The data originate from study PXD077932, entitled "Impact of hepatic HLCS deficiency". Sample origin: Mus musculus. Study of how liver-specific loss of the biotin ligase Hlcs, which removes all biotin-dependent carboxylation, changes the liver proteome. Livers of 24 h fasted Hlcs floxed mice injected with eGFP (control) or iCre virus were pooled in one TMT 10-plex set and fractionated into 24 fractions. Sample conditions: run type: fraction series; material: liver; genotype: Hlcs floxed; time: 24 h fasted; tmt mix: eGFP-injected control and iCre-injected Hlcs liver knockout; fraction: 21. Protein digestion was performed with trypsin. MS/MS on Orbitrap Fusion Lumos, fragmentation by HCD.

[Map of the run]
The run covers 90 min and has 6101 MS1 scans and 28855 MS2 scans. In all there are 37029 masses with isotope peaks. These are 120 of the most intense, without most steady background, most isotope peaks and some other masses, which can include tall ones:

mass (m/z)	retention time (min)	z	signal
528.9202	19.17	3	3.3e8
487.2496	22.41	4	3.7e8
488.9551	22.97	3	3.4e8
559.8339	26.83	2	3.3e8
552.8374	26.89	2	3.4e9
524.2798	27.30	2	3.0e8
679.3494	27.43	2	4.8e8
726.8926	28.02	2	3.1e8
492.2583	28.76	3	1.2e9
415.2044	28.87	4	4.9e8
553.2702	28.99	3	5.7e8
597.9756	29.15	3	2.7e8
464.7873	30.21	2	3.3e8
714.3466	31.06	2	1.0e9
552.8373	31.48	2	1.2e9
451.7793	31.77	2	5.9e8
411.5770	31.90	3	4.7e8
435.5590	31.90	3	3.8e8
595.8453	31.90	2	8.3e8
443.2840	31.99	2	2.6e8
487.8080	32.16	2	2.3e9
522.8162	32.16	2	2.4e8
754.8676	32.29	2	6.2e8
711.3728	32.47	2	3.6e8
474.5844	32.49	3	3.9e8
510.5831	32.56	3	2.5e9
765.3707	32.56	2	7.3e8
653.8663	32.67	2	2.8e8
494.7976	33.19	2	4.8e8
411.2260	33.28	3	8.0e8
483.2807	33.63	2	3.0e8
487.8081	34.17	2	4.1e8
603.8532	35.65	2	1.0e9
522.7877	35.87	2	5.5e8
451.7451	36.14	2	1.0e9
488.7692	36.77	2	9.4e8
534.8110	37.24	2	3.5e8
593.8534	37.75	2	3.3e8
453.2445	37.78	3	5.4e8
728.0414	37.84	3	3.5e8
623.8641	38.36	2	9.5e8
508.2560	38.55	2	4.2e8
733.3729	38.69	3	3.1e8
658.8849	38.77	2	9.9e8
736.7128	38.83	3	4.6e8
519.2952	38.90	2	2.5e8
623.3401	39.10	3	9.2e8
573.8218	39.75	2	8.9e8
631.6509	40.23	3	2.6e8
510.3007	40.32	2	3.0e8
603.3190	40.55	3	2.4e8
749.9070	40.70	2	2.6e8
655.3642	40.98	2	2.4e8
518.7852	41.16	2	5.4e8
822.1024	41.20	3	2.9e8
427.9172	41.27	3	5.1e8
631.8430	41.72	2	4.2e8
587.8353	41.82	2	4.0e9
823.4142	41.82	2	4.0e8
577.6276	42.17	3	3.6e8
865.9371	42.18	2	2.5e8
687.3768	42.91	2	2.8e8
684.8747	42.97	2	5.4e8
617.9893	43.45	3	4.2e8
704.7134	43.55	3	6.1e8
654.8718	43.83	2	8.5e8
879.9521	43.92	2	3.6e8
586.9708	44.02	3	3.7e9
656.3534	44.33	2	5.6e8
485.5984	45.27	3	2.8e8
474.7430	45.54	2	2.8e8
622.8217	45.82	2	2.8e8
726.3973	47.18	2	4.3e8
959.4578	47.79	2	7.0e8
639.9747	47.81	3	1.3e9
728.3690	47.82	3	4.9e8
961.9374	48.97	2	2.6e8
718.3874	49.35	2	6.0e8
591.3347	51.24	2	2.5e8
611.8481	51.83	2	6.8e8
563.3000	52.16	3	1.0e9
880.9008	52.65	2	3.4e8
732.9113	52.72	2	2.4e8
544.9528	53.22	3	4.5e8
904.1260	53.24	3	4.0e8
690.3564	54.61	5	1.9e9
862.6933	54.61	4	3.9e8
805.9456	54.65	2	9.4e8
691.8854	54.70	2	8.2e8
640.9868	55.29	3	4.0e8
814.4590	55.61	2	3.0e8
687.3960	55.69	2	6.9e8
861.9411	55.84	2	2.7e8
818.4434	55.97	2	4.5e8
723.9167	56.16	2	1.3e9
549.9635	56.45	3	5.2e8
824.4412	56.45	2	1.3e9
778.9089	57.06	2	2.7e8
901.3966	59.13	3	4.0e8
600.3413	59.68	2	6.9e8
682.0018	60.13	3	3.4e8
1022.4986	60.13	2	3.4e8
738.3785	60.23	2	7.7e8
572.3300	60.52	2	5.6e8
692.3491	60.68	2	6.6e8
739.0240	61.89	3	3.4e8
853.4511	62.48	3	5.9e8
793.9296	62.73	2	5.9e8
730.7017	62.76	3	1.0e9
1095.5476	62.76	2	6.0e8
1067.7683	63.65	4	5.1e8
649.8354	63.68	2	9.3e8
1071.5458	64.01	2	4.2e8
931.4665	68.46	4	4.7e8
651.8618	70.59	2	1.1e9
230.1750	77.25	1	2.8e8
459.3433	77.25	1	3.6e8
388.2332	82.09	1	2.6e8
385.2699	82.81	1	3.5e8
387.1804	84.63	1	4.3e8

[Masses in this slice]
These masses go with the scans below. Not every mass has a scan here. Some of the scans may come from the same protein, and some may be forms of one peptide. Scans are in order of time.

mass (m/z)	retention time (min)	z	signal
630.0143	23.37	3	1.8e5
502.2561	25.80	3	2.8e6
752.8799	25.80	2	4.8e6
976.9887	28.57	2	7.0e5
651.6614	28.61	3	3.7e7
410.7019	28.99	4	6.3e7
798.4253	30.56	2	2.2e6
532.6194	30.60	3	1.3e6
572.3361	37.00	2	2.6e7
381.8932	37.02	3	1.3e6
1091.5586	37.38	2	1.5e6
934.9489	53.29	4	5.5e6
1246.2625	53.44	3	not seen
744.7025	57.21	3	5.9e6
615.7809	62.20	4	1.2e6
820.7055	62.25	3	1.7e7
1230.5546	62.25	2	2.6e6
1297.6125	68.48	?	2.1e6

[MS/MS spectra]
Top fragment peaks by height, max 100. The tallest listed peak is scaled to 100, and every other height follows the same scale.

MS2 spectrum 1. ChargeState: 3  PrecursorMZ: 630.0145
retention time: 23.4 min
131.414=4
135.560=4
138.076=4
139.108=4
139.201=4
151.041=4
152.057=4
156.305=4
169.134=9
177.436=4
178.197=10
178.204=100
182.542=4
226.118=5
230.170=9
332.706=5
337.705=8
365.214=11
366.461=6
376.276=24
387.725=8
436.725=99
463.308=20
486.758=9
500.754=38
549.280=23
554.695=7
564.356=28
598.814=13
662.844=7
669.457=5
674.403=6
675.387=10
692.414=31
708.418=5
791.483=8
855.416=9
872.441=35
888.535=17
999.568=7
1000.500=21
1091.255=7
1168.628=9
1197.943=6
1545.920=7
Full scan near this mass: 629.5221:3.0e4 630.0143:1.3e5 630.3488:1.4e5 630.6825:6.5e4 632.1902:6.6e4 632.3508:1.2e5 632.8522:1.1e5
Ranking: {"(tmt)-REGNADQPVQTSK(tmt)": "99%"}
From: REST corepressor 3 (Rcor3, Q6PGA0)
Labelled peaks: y1 376.28, y2 463.31, y3 564.36, y4 692.41, y5 791.48, y6 888.54, b6 872.44, b6++ 436.73, b7 1000.50, b7++ 500.75, b8++ 549.28, b9++ 598.81, b10++ 662.84, y4-H2O 674.40, y4-NH3 675.39, y4-H2O++ 337.71, y7-NH3 999.57, b6-NH3 855.42, int(QP) 226.12, cleaved tag 230.17

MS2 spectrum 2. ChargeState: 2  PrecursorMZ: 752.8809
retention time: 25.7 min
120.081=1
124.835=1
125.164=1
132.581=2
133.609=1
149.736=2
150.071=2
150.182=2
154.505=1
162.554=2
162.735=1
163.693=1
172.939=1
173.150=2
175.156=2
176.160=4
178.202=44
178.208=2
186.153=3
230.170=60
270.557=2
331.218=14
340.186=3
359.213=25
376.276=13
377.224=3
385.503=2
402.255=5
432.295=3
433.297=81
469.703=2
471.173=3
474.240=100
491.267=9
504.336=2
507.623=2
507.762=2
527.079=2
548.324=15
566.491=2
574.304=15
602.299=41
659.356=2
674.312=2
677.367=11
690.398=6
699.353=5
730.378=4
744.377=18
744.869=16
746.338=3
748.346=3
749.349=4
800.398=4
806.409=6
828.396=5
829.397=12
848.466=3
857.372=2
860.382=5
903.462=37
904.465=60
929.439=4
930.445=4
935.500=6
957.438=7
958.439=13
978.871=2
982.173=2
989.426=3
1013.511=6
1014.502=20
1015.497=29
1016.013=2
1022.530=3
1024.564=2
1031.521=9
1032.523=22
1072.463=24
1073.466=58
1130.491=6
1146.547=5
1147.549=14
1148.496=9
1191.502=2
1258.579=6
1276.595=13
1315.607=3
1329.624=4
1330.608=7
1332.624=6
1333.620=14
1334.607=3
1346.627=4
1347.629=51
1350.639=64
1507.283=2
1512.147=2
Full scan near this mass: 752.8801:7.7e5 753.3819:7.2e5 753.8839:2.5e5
Ranking: {"(tmt)-EDQPEEDGK(tmt)": "99%"}
From: High mobility group nucleosome-binding domain-containing protein 5 (Hmgn5, Q9JL35)
Labelled peaks: y1 376.28, y2 433.30, y3 548.32, y4 677.37, y5 806.41, y6 903.46, y7 1031.52, y8 1146.55, b1 359.21, b2 474.24, b3 602.30, b4 699.35, b5 828.40, b6 957.44, b7 1072.46, y4-H2O 659.36, y7-H2O 1013.51, y7-NH3 1014.50, a1 331.22, a3 574.30, a5 800.40, a6 929.44, int(PEED) 471.17, cleaved tag 230.17, a6 13C 930.45

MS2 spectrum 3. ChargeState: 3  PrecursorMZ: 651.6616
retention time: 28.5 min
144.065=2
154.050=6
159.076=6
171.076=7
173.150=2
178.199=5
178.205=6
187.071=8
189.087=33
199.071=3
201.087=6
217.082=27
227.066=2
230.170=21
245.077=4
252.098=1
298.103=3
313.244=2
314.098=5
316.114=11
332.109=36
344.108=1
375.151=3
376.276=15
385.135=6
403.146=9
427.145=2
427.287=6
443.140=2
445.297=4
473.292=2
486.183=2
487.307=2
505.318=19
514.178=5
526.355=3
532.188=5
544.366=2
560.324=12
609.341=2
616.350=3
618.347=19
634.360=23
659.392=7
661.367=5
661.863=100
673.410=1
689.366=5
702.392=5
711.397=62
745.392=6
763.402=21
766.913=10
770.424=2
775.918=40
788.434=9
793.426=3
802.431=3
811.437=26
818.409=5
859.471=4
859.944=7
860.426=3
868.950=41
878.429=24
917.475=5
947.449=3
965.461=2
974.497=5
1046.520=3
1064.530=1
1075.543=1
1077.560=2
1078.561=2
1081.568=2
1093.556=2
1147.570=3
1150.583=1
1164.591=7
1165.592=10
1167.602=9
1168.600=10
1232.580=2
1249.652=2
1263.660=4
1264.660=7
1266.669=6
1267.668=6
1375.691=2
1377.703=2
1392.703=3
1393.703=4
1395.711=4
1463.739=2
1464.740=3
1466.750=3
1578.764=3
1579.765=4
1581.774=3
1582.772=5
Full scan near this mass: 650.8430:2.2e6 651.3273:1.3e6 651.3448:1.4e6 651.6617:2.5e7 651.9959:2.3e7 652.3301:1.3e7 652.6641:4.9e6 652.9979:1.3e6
Ranking: {"SEDAEVSK(tmt)DEEEK(tmt)": "99%"}
From: High mobility group nucleosome-binding domain-containing protein 5 (Hmgn5, Q9JL35)
Labelled peaks: y1 376.28, y2 505.32, y3 634.36, y4 763.40, y5 878.43, y6++ 618.35, y7++ 661.86, y8++ 711.40, y9++ 775.92, y10++ 811.44, y11++ 868.95, b2 217.08, b3 332.11, b4 403.15, b5 532.19, b8 1075.54, y2-H2O 487.31, y3-H2O 616.35, y4-H2O 745.39, y5-H2O 860.43, y6-H2O++ 609.34, y8-H2O++ 702.39, y9-H2O++ 766.91, y10-H2O++ 802.43, y11-H2O++ 859.94, b2-H2O 199.07, b3-H2O 314.10, b4-H2O 385.14, b5-H2O 514.18, a2 189.09, a4 375.15, int(DA-CO) 159.08, int(DA) 187.07, int(AE) 201.09, int(ED-H2O) 227.07, int(ED) 245.08, int(EDA-H2O) 298.10, int(EDA) 316.11, int(SK(tmt)-H2O) 427.29, int(SK(tmt)) 445.30, int(K(tmt)D) 473.29, int(VSK(tmt)-H2O) 526.36, int(VSK(tmt)) 544.37, int(SK(tmt)D) 560.32, int(VSK(tmt)D) 659.39, int(EVSK(tmt)) 673.41, int(SK(tmt)DE) 689.37, cleaved tag 230.17

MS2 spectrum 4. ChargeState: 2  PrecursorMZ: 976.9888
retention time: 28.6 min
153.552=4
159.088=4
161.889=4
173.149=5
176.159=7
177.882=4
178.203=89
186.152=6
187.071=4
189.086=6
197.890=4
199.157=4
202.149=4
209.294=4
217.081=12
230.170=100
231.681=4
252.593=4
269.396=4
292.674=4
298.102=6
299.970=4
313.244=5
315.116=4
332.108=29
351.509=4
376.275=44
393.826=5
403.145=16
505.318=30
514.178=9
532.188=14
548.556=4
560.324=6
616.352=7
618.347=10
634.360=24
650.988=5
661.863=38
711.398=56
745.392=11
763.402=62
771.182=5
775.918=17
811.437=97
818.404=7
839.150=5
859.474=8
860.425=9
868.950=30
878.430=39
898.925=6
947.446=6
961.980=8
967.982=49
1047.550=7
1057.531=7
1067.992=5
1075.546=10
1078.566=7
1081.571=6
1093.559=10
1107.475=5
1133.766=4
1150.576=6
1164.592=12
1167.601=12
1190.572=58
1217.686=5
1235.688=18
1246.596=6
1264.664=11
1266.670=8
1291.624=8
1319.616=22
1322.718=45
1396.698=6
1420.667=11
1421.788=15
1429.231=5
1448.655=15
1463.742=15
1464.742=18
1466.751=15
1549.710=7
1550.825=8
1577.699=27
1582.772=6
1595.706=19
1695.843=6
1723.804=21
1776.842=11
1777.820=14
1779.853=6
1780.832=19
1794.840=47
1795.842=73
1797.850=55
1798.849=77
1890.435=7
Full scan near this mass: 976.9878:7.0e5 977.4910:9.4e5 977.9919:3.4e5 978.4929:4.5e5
Same neutral mass as scan 3, at another charge and at about the same time. Shared peaks include scan 3's y4, y5, y6++, y7++, y8++, y9++, y10++ and y11++.
Ranking: {"SEDAEVSK(tmt)DEEEK(tmt)": "99%"}
From: High mobility group nucleosome-binding domain-containing protein 5 (Hmgn5, Q9JL35)
Labelled peaks: y1 376.28, y2 505.32, y3 634.36, y4 763.40, y5 878.43, y6 1235.69, y6++ 618.35, y7 1322.72, y7++ 661.86, y8 1421.79, y8++ 711.40, y9 1550.83, y9++ 775.92, y10++ 811.44, y11++ 868.95, b2 217.08, b3 332.11, b4 403.15, b5 532.19, b8 1075.55, b9 1190.57, b10 1319.62, b11 1448.66, b12 1577.70, y3-H2O 616.35, y4-H2O 745.39, y5-H2O 860.43, y6-H2O 1217.69, b5-H2O 514.18, b8-H2O 1057.53, a2 189.09, a8 1047.55, a10 1291.62, a11 1420.67, a12 1549.71, precursor-H2O++ 967.98, int(DA) 187.07, int(SK(tmt)D) 560.32, cleaved tag 230.17

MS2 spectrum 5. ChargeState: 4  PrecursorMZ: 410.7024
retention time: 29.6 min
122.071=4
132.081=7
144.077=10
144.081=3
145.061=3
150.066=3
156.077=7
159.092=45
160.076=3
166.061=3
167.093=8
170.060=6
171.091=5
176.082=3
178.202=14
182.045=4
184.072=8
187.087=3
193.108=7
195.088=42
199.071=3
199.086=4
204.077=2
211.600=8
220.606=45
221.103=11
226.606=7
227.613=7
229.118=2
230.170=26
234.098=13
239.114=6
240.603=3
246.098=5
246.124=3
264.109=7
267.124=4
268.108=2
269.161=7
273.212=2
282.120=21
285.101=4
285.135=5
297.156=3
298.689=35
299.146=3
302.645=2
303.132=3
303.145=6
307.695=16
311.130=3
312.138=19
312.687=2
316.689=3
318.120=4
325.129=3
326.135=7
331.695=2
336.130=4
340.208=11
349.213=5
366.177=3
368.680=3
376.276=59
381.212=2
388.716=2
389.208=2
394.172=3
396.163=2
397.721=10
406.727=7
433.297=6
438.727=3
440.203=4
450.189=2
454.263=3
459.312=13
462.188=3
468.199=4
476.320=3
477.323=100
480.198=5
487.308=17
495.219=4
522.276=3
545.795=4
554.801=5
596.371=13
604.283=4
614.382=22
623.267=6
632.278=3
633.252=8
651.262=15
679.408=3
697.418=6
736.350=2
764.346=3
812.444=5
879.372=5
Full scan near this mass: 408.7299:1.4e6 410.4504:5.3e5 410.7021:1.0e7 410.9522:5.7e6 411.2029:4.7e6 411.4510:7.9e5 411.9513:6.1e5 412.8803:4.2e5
Ranking: unknown

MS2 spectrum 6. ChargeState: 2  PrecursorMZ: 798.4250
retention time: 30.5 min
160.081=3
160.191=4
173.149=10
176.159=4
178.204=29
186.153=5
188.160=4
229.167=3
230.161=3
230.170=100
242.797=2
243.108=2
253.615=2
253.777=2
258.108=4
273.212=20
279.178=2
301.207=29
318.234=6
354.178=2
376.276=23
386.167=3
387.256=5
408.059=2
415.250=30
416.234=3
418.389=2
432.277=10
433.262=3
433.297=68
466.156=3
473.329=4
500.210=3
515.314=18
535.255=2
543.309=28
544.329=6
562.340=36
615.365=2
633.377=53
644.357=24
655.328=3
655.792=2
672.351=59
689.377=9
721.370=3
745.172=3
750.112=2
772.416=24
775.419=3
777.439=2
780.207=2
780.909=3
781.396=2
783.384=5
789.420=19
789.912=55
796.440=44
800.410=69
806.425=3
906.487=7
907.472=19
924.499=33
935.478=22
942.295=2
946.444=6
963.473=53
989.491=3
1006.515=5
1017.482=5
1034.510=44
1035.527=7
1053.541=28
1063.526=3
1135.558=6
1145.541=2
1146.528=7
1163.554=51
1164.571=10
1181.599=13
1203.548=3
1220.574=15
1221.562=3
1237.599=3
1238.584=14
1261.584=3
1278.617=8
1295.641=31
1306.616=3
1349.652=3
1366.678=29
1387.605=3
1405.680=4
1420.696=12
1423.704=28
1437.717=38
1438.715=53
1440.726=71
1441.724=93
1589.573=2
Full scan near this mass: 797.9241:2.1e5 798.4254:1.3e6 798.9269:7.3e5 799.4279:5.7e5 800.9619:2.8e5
Ranking: {"(tmt)-ANQEQYAEGK(tmt)": "99%"}
From: Mortality factor 4-like protein 1 (Morf4l1, P60762)
Labelled peaks: y1 376.28, y2 433.30, y3 562.34, y4 633.38, y5 796.44, y6 924.50, y7 1053.54, y8 1181.60, y9 1295.64, b1 301.21, b2 415.25, b3 543.31, b4 672.35, b5 800.41, b6 963.47, b7 1034.51, b8 1163.55, b9 1220.57, y3-H2O 544.33, y4-H2O 615.37, y6-H2O 906.49, y6-NH3 907.47, y7-H2O 1035.53, y8-NH3 1164.57, y9-NH3 1278.62, b4-NH3 655.33, b5-NH3 783.38, b6-NH3 946.44, b7-NH3 1017.48, b8-H2O 1145.54, b8-NH3 1146.53, b9-NH3 1203.55, a1 273.21, a2 387.26, a3 515.31, a4 644.36, a5 772.42, a6 935.48, a7 1006.52, a8 1135.56, precursor-H2O++ 789.42, precursor-NH3++ 789.91, int(NQ) 243.11, int(QE) 258.11, int(QEQ) 386.17, int(NQEQ) 500.21, cleaved tag 230.17

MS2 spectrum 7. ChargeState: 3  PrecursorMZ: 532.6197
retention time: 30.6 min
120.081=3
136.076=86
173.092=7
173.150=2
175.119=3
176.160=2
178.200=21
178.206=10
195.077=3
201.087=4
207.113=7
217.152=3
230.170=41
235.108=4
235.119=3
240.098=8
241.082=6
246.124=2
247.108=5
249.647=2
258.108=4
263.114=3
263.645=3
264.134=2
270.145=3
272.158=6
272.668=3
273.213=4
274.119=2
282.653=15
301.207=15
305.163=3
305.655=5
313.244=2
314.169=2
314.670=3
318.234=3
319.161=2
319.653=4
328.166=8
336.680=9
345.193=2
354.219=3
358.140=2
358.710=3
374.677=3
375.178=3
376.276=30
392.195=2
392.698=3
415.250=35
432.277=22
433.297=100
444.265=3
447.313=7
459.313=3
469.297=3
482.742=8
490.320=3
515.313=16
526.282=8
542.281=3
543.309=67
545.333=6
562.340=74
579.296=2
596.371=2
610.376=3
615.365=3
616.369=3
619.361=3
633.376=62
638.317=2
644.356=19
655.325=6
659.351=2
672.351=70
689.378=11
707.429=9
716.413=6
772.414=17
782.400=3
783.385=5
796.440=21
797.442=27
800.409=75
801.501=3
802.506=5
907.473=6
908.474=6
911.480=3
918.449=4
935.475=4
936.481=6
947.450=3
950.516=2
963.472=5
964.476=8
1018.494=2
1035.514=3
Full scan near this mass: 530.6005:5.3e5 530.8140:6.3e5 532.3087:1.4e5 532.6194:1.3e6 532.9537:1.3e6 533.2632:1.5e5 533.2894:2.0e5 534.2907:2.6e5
The same neutral mass as scan 6, at another charge and at about the same time. The peaks in common include that scan's b4, b5, b6, y1, y2, y3, y4 and y5.
Ranking: {"(tmt)-ANQEQYAEGK(tmt)": "99%"}
From: Mortality factor 4-like protein 1 (Morf4l1, P60762)
Labelled peaks: y1 376.28, y2 433.30, y2++ 217.15, y3 562.34, y4 633.38, y5 796.44, b1 301.21, b2 415.25, b3 543.31, b4 672.35, b5 800.41, b6 963.47, y3-H2O++ 272.67, y4-H2O 615.37, y6-NH3 907.47, b3-NH3 526.28, b4-NH3 655.33, b5-H2O 782.40, b5-NH3 783.39, a1 273.21, a3 515.31, a4 644.36, a5 772.41, a6 935.48, int(AE-CO) 173.09, int(AE) 201.09, int(YA-CO) 207.11, int(YA) 235.11, int(QE-H2O) 240.10, int(QE) 258.11, imm Y 136.08, cleaved tag 230.17, y6-NH3 13C 908.47

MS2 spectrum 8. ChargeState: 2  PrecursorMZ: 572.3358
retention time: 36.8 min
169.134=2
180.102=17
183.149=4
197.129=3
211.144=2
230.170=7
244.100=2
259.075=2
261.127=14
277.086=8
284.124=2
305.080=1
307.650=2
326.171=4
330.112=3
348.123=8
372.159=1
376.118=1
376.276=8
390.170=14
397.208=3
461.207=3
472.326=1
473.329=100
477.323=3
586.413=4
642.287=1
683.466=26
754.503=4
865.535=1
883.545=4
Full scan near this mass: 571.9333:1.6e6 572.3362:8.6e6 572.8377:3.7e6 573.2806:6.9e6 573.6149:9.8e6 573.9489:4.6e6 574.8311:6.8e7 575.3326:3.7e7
Ranking: {"IM(ox)EAPIPK(tmt)": "99%"}
From: High mobility group nucleosome-binding domain-containing protein 5 (Hmgn5, Q9JL35)
Labelled peaks: y1 376.28, y2 473.33, y3 586.41, y4 683.47, y5 754.50, y6 883.55, b2 261.13, b3 390.17, b4 461.21, y6-H2O 865.54, b2-CH4SO 197.13, b3-CH4SO 326.17, b3-H2O 372.16, b4-CH4SO 397.21, int(PI-CO) 183.15, int(PI) 211.14, int(M(ox)E-H2O) 259.08, int(M(ox)E) 277.09, int(M(ox)EA-H2O) 330.11, int(M(ox)EA) 348.12, cleaved tag 230.17

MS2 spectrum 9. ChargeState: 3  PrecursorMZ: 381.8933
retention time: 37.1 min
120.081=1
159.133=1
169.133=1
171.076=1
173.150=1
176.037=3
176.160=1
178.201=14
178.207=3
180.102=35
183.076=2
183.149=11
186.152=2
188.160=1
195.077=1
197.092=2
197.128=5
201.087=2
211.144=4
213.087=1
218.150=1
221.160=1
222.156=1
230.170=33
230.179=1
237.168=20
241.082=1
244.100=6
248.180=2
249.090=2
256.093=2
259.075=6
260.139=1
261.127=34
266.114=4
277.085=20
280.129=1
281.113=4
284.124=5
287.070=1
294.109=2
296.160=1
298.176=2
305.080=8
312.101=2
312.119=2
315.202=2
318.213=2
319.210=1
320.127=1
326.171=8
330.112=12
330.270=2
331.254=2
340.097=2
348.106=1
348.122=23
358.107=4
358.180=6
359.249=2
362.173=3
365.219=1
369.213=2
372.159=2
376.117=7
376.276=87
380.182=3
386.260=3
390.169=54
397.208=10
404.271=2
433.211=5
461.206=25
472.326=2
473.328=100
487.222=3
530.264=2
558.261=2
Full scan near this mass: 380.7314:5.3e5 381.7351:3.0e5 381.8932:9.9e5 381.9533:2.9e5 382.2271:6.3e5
Same neutral mass as scan 8, at another charge and at about the same time. Shared peaks include scan 8's b2, b3, b4, y1 and y2.
Ranking: {"IM(ox)EAPIPK(tmt)": "99%"}
From: High mobility group nucleosome-binding domain-containing protein 5 (Hmgn5, Q9JL35)
Labelled peaks: y1 376.28, y2 473.33, y2++ 237.17, b2 261.13, b3 390.17, b4 461.21, b5 558.26, y1-NH3 359.25, b2-CH4SO 197.13, b3-CH4SO 326.17, b3-H2O 372.16, b4-CH4SO 397.21, a3 362.17, a4 433.21, a5 530.26, int(EA-H2O) 183.08, int(PI-CO) 183.15, int(EA) 201.09, int(PI) 211.14, int(M(ox)E-CO) 249.09, int(M(ox)E-H2O) 259.08, int(M(ox)E) 277.09, int(M(ox)EA-H2O) 330.11, int(M(ox)EA) 348.12, cleaved tag 230.17

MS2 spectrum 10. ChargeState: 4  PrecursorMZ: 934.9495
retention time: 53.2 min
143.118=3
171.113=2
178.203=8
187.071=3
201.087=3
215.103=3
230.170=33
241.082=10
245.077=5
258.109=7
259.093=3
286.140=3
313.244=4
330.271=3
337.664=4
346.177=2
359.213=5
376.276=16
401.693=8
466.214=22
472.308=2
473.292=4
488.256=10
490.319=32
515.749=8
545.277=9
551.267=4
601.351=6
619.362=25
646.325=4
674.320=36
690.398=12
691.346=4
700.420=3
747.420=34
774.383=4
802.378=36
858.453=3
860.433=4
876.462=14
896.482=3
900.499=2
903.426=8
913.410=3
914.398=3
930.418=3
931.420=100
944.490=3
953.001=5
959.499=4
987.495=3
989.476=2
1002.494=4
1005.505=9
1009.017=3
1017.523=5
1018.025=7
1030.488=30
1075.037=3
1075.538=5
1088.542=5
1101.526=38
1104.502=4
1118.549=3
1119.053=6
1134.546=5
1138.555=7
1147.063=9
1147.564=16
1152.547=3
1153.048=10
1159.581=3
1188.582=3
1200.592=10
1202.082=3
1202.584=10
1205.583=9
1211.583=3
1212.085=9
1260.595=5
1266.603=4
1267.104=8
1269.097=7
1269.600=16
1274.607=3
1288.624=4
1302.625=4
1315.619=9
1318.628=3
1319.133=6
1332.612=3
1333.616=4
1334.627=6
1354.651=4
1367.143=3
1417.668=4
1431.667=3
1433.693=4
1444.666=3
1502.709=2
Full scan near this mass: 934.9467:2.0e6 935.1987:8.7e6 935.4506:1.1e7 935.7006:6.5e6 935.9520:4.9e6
Ranking: {"(tmt)-EEGEQEVAVDEGSDENK(tmt)VEAEEEGAENK(tmt)": "99%"}
From: High mobility group nucleosome-binding domain-containing protein 5 (Hmgn5, Q9JL35)
Labelled peaks: y1 376.28, y2 490.32, y3 619.36, y4 690.40, y5 747.42, y6 876.46, y7 1005.51, y8 1134.55, y9 1205.58, y10 1334.63, y11 1433.69, y13++ 953.00, y14++ 1017.52, y15++ 1075.04, y16++ 1118.55, y17++ 1147.06, y18++ 1211.58, y19++ 1269.10, y20++ 1318.63, b1 359.21, b2 488.26, b3 545.28, b4 674.32, b5 802.38, b6 931.42, b7 1030.49, b8 1101.53, b9 1200.59, b10 1315.62, b11 1444.67, b17++ 1152.55, b18++ 1202.08, b19++ 1266.60, y2-H2O 472.31, y2-NH3 473.29, y3-H2O 601.35, y6-H2O 858.45, y7-H2O 987.50, y13-NH3++ 944.49, y14-NH3++ 1009.02, y17-NH3++ 1138.56, y18-H2O++ 1202.58, y19-NH3++ 1260.60, b6-H2O 913.41, b6-NH3 914.40, a4 646.33, a5 774.38, a6 903.43, a7 1002.49, int(VA-CO) 143.12, int(VA) 171.11, int(EG) 187.07, int(EA) 201.09, int(VD) 215.10, int(EE-H2O) 241.08, int(DE) 245.08, int(EQ) 258.11, int(EE) 259.09, int(AVD) 286.14, int(ENK(tmt)V) 700.42, cleaved tag 230.17, y14++ 13C 1018.03, y15++ 13C 1075.54, y16++ 13C 1119.05, y17++ 13C 1147.56, y18++ 13C 1212.09, b19++ 13C 1267.10, y19++ 13C 1269.60, y20++ 13C 1319.13

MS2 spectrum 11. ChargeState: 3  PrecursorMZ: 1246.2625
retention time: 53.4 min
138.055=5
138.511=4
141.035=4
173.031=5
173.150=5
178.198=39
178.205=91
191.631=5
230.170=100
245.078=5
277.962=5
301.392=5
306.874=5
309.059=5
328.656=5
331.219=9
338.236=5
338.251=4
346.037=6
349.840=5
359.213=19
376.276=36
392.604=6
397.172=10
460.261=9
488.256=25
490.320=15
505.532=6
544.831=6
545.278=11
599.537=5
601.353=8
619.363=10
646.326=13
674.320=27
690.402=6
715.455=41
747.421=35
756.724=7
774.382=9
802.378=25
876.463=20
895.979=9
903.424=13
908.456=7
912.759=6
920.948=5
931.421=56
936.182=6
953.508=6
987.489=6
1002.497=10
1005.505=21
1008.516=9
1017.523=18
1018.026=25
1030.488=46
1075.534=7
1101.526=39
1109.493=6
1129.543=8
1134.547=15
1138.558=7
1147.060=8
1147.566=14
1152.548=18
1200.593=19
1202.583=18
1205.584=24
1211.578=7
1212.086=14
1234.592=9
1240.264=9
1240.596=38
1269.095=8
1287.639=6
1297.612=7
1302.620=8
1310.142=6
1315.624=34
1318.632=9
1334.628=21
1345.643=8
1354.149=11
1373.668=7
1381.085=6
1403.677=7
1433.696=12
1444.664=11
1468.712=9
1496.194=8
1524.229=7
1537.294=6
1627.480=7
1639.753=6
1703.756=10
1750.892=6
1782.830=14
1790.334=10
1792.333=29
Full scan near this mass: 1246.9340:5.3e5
Same neutral mass as scan 10, at another charge and at about the same time. Shared peaks include that scan's y9, y10, y11, y14++, y17++, y18++, y19++ and y20++.
Ranking: {"(tmt)-EEGEQEVAVDEGSDENK(tmt)VEAEEEGAENK(tmt)": "99%"}
From: High mobility group nucleosome-binding domain-containing protein 5 (Hmgn5, Q9JL35)
Labelled peaks: y1 376.28, y2 490.32, y3 619.36, y4 690.40, y5 747.42, y6 876.46, y7 1005.51, y8 1134.55, y9 1205.58, y10 1334.63, y11 1433.70, y12++ 895.98, y14++ 1017.52, y17++ 1147.06, y18++ 1211.58, y19++ 1269.10, y20++ 1318.63, y21++ 1354.15, y22++ 1403.68, b1 359.21, b2 488.26, b3 545.28, b4 674.32, b5 802.38, b6 931.42, b7 1030.49, b8 1101.53, b9 1200.59, b10 1315.62, b11 1444.66, b14 1703.76, b17++ 1152.55, y3-H2O 601.35, y7-H2O 987.49, y14-H2O++ 1008.52, y17-NH3++ 1138.56, y18-H2O++ 1202.58, y21-NH3++ 1345.64, b10-H2O 1297.61, a1 331.22, a2 460.26, a4 646.33, a5 774.38, a6 903.42, a7 1002.50, precursor-H2O+++ 1240.26, precursor-NH3+++ 1240.60, int(DE) 245.08, cleaved tag 230.17, y14++ 13C 1018.03, y17++ 13C 1147.57, y18++ 13C 1212.09

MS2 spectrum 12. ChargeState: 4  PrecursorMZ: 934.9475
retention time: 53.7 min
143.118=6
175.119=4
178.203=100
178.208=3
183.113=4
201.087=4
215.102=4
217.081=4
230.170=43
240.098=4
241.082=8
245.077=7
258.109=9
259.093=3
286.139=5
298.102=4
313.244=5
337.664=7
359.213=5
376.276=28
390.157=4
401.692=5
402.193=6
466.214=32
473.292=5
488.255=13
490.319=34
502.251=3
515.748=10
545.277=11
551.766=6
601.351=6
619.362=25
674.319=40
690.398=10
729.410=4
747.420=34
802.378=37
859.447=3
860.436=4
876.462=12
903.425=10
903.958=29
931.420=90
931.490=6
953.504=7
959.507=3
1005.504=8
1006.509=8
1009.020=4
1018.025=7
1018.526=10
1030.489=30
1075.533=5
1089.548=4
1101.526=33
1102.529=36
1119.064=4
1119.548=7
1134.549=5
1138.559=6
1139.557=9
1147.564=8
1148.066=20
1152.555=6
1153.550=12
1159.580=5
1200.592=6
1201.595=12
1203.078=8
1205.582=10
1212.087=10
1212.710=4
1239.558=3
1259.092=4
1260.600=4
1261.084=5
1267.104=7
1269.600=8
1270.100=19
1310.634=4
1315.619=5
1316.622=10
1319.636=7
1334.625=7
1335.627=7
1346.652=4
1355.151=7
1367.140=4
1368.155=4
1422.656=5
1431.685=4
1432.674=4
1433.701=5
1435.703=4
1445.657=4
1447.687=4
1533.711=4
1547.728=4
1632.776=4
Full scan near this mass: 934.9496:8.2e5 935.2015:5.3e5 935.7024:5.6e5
Same neutral mass as scan 11, in a different charge state and at about the same time. Shared peaks include scan 11's y4, y5, y6, y7, y8, y9, y10 and y11.
Ranking: {"(tmt)-EEGEQEVAVDEGSDENK(tmt)VEAEEEGAENK(tmt)": "99%"}
From: High mobility group nucleosome-binding domain-containing protein 5 (Hmgn5, Q9JL35)
Labelled peaks: y1 376.28, y2 490.32, y3 619.36, y4 690.40, y5 747.42, y6 876.46, y7 1005.50, y8 1134.55, y9 1205.58, y10 1334.63, y11 1433.70, b1 359.21, b2 488.26, b3 545.28, b4 674.32, b5 802.38, b6 931.42, b7 1030.49, b8 1101.53, b9 1200.59, b10 1315.62, b17++ 1152.56, y2-NH3 473.29, y3-H2O 601.35, y5-H2O 729.41, y10-H2O 1316.62, y17-NH3++ 1138.56, y18-NH3++ 1203.08, b22-NH3++ 1422.66, a6 903.43, int(EA) 201.09, int(VD) 215.10, int(DE-CO) 217.08, int(EQ-H2O) 240.10, int(EE-H2O) 241.08, int(DE) 245.08, int(EQ) 258.11, int(EE) 259.09, int(AVD) 286.14, cleaved tag 230.17, y7 13C 1006.51, b8 13C 1102.53, y10 13C 1335.63

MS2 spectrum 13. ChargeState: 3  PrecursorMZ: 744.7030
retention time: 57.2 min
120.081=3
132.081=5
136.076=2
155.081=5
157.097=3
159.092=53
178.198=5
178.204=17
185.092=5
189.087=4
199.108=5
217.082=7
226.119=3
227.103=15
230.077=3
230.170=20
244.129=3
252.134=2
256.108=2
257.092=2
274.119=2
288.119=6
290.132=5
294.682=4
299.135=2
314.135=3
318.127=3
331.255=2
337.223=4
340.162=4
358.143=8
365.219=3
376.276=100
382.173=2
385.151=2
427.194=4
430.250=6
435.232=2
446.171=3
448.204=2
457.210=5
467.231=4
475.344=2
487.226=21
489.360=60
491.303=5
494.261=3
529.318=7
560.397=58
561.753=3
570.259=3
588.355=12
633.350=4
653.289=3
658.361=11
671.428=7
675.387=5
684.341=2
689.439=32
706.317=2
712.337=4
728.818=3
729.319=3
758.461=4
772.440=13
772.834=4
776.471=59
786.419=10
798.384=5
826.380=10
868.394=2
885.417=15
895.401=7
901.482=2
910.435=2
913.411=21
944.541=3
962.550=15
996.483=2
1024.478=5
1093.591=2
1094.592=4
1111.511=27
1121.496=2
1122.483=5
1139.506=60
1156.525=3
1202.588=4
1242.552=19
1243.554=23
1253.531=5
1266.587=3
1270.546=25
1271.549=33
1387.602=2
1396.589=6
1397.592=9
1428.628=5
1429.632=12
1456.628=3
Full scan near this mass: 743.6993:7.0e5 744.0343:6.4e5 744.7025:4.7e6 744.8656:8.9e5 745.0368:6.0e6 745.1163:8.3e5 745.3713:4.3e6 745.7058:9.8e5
Ranking: {"DNTRPGANSPEMWSEAIK(tmt)": "99%"}
From: ATP-dependent RNA helicase DDX1 (Ddx1, Q91VR5)
Labelled peaks: y1 376.28, y2 489.36, y3 560.40, y4 689.44, y5 776.47, y6 962.55, y7 1093.59, b2 230.08, b4 487.23, b7 712.34, b8 826.38, b9 913.41, b9++ 457.21, b11 1139.51, b11++ 570.26, b12 1270.55, b13 1456.63, b13++ 728.82, y4-H2O 671.43, y5-H2O 758.46, y6-H2O 944.54, b9-H2O 895.40, b9-H2O++ 448.20, b11-H2O 1121.50, b11-NH3 1122.48, b12-NH3 1253.53, a7 684.34, a8 798.38, a9 885.42, a11 1111.51, a12 1242.55, a13 1428.63, int(PG) 155.08, int(SP-CO) 157.10, int(SP) 185.09, int(SE-CO) 189.09, int(PE-CO) 199.11, int(SE) 217.08, int(PGA) 226.12, int(PE) 227.10, int(WS-H2O) 256.11, int(WS) 274.12, int(SEA) 288.12, int(MW-CO) 290.13, int(NSP) 299.14, int(SPE) 314.14, int(MW) 318.13, int(PGAN) 340.16, int(PEM) 358.14, int(PGANS) 427.19, imm W 159.09, cleaved tag 230.17, b13++ 13C 729.32, a12 13C 1243.55, b12 13C 1271.55

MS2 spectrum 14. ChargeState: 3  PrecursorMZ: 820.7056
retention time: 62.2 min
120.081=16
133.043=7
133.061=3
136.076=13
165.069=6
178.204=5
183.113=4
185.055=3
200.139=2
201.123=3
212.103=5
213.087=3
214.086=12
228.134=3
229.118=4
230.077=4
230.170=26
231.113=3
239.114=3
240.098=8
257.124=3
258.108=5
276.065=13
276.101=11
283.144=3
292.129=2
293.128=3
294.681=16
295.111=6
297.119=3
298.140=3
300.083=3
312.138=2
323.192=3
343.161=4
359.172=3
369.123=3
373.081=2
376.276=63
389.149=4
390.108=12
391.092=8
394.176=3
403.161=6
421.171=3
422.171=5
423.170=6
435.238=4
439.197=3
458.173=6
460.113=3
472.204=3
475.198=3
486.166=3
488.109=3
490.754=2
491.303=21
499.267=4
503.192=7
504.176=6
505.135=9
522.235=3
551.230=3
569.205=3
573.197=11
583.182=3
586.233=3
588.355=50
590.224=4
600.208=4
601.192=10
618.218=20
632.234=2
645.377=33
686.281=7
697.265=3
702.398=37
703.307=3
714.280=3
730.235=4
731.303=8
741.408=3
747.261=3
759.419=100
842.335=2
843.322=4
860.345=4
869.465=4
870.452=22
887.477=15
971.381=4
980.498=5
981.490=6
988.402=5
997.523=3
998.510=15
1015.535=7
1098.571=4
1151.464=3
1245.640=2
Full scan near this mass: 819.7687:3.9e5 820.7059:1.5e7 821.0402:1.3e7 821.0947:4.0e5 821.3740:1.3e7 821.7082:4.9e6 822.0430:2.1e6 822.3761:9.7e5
Ranking: {"IDC(cam)DNLEQYFM(ox)QQGGGPDK(tmt)": "99%"}
From: ATP-dependent RNA helicase DDX1 (Ddx1, Q91VR5)
Labelled peaks: y1 376.28, y2 491.30, y3 588.36, y3++ 294.68, y4 645.38, y4++ 323.19, y5 702.40, y6 759.42, y7 887.48, y8 1015.54, b2 229.12, b3 389.15, b4 504.18, b5 618.22, b6 731.30, b7 860.35, b8 988.40, b9 1151.46, y6-H2O 741.41, y7-H2O 869.47, y7-NH3 870.45, y7-H2O++ 435.24, y8-H2O 997.52, y8-NH3 998.51, y8-H2O++ 499.27, y9-CH4SO 1098.57, y10-CH4SO 1245.64, b4-H2O 486.17, b5-H2O 600.21, b5-NH3 601.19, b6-NH3 714.28, b7-H2O 842.34, b7-NH3 843.32, b8-NH3 971.38, a2 201.12, a5 590.22, a6 703.31, int(NL-CO) 200.14, int(GGP) 212.10, int(PD) 213.09, int(NL) 228.13, int(DN) 230.08, int(EQ-H2O) 240.10, int(QQ) 257.12, int(EQ) 258.11, int(DC(cam)) 276.07, int(M(ox)Q) 276.10, int(QY) 292.13, int(FM(ox)) 295.11, int(DNL) 343.16, int(C(cam)DN) 390.11, int(DC(cam)D) 391.09, int(EQY-H2O) 403.16, int(EQY) 421.17, int(FM(ox)Q) 423.17, int(QYF) 439.20, int(YFM(ox)) 458.17, int(DNLE) 472.20, int(C(cam)DNL) 503.19, int(DC(cam)DN) 505.14, int(FM(ox)QQ) 551.23, int(QYFM(ox)) 586.23, imm F 120.08, imm C(cam) 133.04, imm Y 136.08, cleaved tag 230.17

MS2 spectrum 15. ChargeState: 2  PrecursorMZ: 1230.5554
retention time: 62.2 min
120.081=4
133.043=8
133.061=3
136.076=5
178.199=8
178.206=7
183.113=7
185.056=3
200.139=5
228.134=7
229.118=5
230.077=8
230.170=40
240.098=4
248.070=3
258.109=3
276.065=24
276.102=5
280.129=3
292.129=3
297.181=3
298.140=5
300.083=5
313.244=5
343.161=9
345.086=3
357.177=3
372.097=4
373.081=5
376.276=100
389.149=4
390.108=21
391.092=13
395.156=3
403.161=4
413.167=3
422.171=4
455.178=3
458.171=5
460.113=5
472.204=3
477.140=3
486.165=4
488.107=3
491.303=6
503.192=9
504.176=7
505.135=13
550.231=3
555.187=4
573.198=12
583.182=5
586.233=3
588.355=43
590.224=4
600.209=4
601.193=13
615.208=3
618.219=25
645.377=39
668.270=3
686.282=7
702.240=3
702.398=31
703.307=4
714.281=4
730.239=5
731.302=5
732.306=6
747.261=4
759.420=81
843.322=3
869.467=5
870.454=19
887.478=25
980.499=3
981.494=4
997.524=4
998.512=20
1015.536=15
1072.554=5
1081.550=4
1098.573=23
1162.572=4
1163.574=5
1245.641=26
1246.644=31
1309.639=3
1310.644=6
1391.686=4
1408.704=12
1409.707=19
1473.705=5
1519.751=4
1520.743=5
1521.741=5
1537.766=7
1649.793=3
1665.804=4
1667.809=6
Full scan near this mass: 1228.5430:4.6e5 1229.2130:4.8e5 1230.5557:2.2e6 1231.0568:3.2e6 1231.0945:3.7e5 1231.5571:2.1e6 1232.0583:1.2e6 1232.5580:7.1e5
Same neutral mass as scan 14, at another charge and at about the same time. Recurring here: scan 14's y1, y2, y3, y4, y5, y6, y7 and y8.
Ranking: {"IDC(cam)DNLEQYFM(ox)QQGGGPDK(tmt)": "99%"}
From: ATP-dependent RNA helicase DDX1 (Ddx1, Q91VR5)
Labelled peaks: y1 376.28, y2 491.30, y3 588.36, y4 645.38, y5 702.40, y6 759.42, y7 887.48, y8 1015.54, y9 1162.57, y10 1309.64, b2 229.12, b3 389.15, b4 504.18, b5 618.22, b6 731.30, y7-H2O 869.47, y7-NH3 870.45, y8-H2O 997.52, y8-NH3 998.51, y9-CH4SO 1098.57, y10-CH4SO 1245.64, y11-CH4SO 1408.70, y13-CH4SO 1665.80, b4-H2O 486.17, b5-H2O 600.21, b5-NH3 601.19, b6-NH3 714.28, b7-NH3 843.32, a5 590.22, a6 703.31, int(NL-CO) 200.14, int(NL) 228.13, int(DN) 230.08, int(EQ-H2O) 240.10, int(DC(cam)-CO) 248.07, int(EQ) 258.11, int(DC(cam)) 276.07, int(M(ox)Q) 276.10, int(QY) 292.13, int(DNL) 343.16, int(NLE) 357.18, int(C(cam)DN) 390.11, int(DC(cam)D) 391.09, int(YFM(ox)) 458.17, int(DNLE) 472.20, int(C(cam)DNL) 503.19, int(DC(cam)DN) 505.14, int(QYFM(ox)) 586.23, imm F 120.08, imm C(cam) 133.04, imm Y 136.08, cleaved tag 230.17, y9 13C 1163.57, y10-CH4SO 13C 1246.64, y11-CH4SO 13C 1409.71

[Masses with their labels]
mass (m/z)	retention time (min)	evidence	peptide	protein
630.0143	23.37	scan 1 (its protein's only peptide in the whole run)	(tmt)-REGNADQPVQTSK(tmt)	Rcor3 (rests on one peptide)
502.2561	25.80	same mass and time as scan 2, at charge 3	(tmt)-EDQPEEDGK(tmt)	Hmgn5
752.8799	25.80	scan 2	(tmt)-EDQPEEDGK(tmt)	Hmgn5
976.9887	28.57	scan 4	SEDAEVSK(tmt)DEEEK(tmt)	Hmgn5
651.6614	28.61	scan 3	SEDAEVSK(tmt)DEEEK(tmt)	Hmgn5
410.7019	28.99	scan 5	unknown	-
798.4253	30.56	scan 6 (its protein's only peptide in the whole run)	(tmt)-ANQEQYAEGK(tmt)	Morf4l1 (rests on one peptide)
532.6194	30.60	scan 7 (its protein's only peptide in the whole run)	(tmt)-ANQEQYAEGK(tmt)	Morf4l1 (rests on one peptide)
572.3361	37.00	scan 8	IM(ox)EAPIPK(tmt)	Hmgn5
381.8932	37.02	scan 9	IM(ox)EAPIPK(tmt)	Hmgn5
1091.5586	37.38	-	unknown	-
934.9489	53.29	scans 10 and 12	(tmt)-EEGEQEVAVDEGSDENK(tmt)VEAEEEGAENK(tmt)	Hmgn5
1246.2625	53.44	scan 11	(tmt)-EEGEQEVAVDEGSDENK(tmt)VEAEEEGAENK(tmt)	Hmgn5
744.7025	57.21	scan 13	DNTRPGANSPEMWSEAIK(tmt)	Ddx1
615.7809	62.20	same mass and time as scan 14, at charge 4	IDC(cam)DNLEQYFM(ox)QQGGGPDK(tmt)	Ddx1
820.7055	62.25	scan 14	IDC(cam)DNLEQYFM(ox)QQGGGPDK(tmt)	Ddx1
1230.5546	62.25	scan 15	IDC(cam)DNLEQYFM(ox)QQGGGPDK(tmt)	Ddx1
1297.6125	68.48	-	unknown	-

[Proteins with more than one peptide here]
- Scans 2, 3, 4, 8, 9, 10, 11 and 12: 4 peptides of High mobility group nucleosome-binding domain-containing protein 5 (Hmgn5, Q9JL35). These scans cover residues 84-91, 167-179, 318-326 and 364-391 of its 406 residues.
- Scans 13, 14 and 15: 2 peptides of ATP-dependent RNA helicase DDX1 (Ddx1, Q91VR5). These scans cover residues 473-490 and 517-535 of its 740 residues.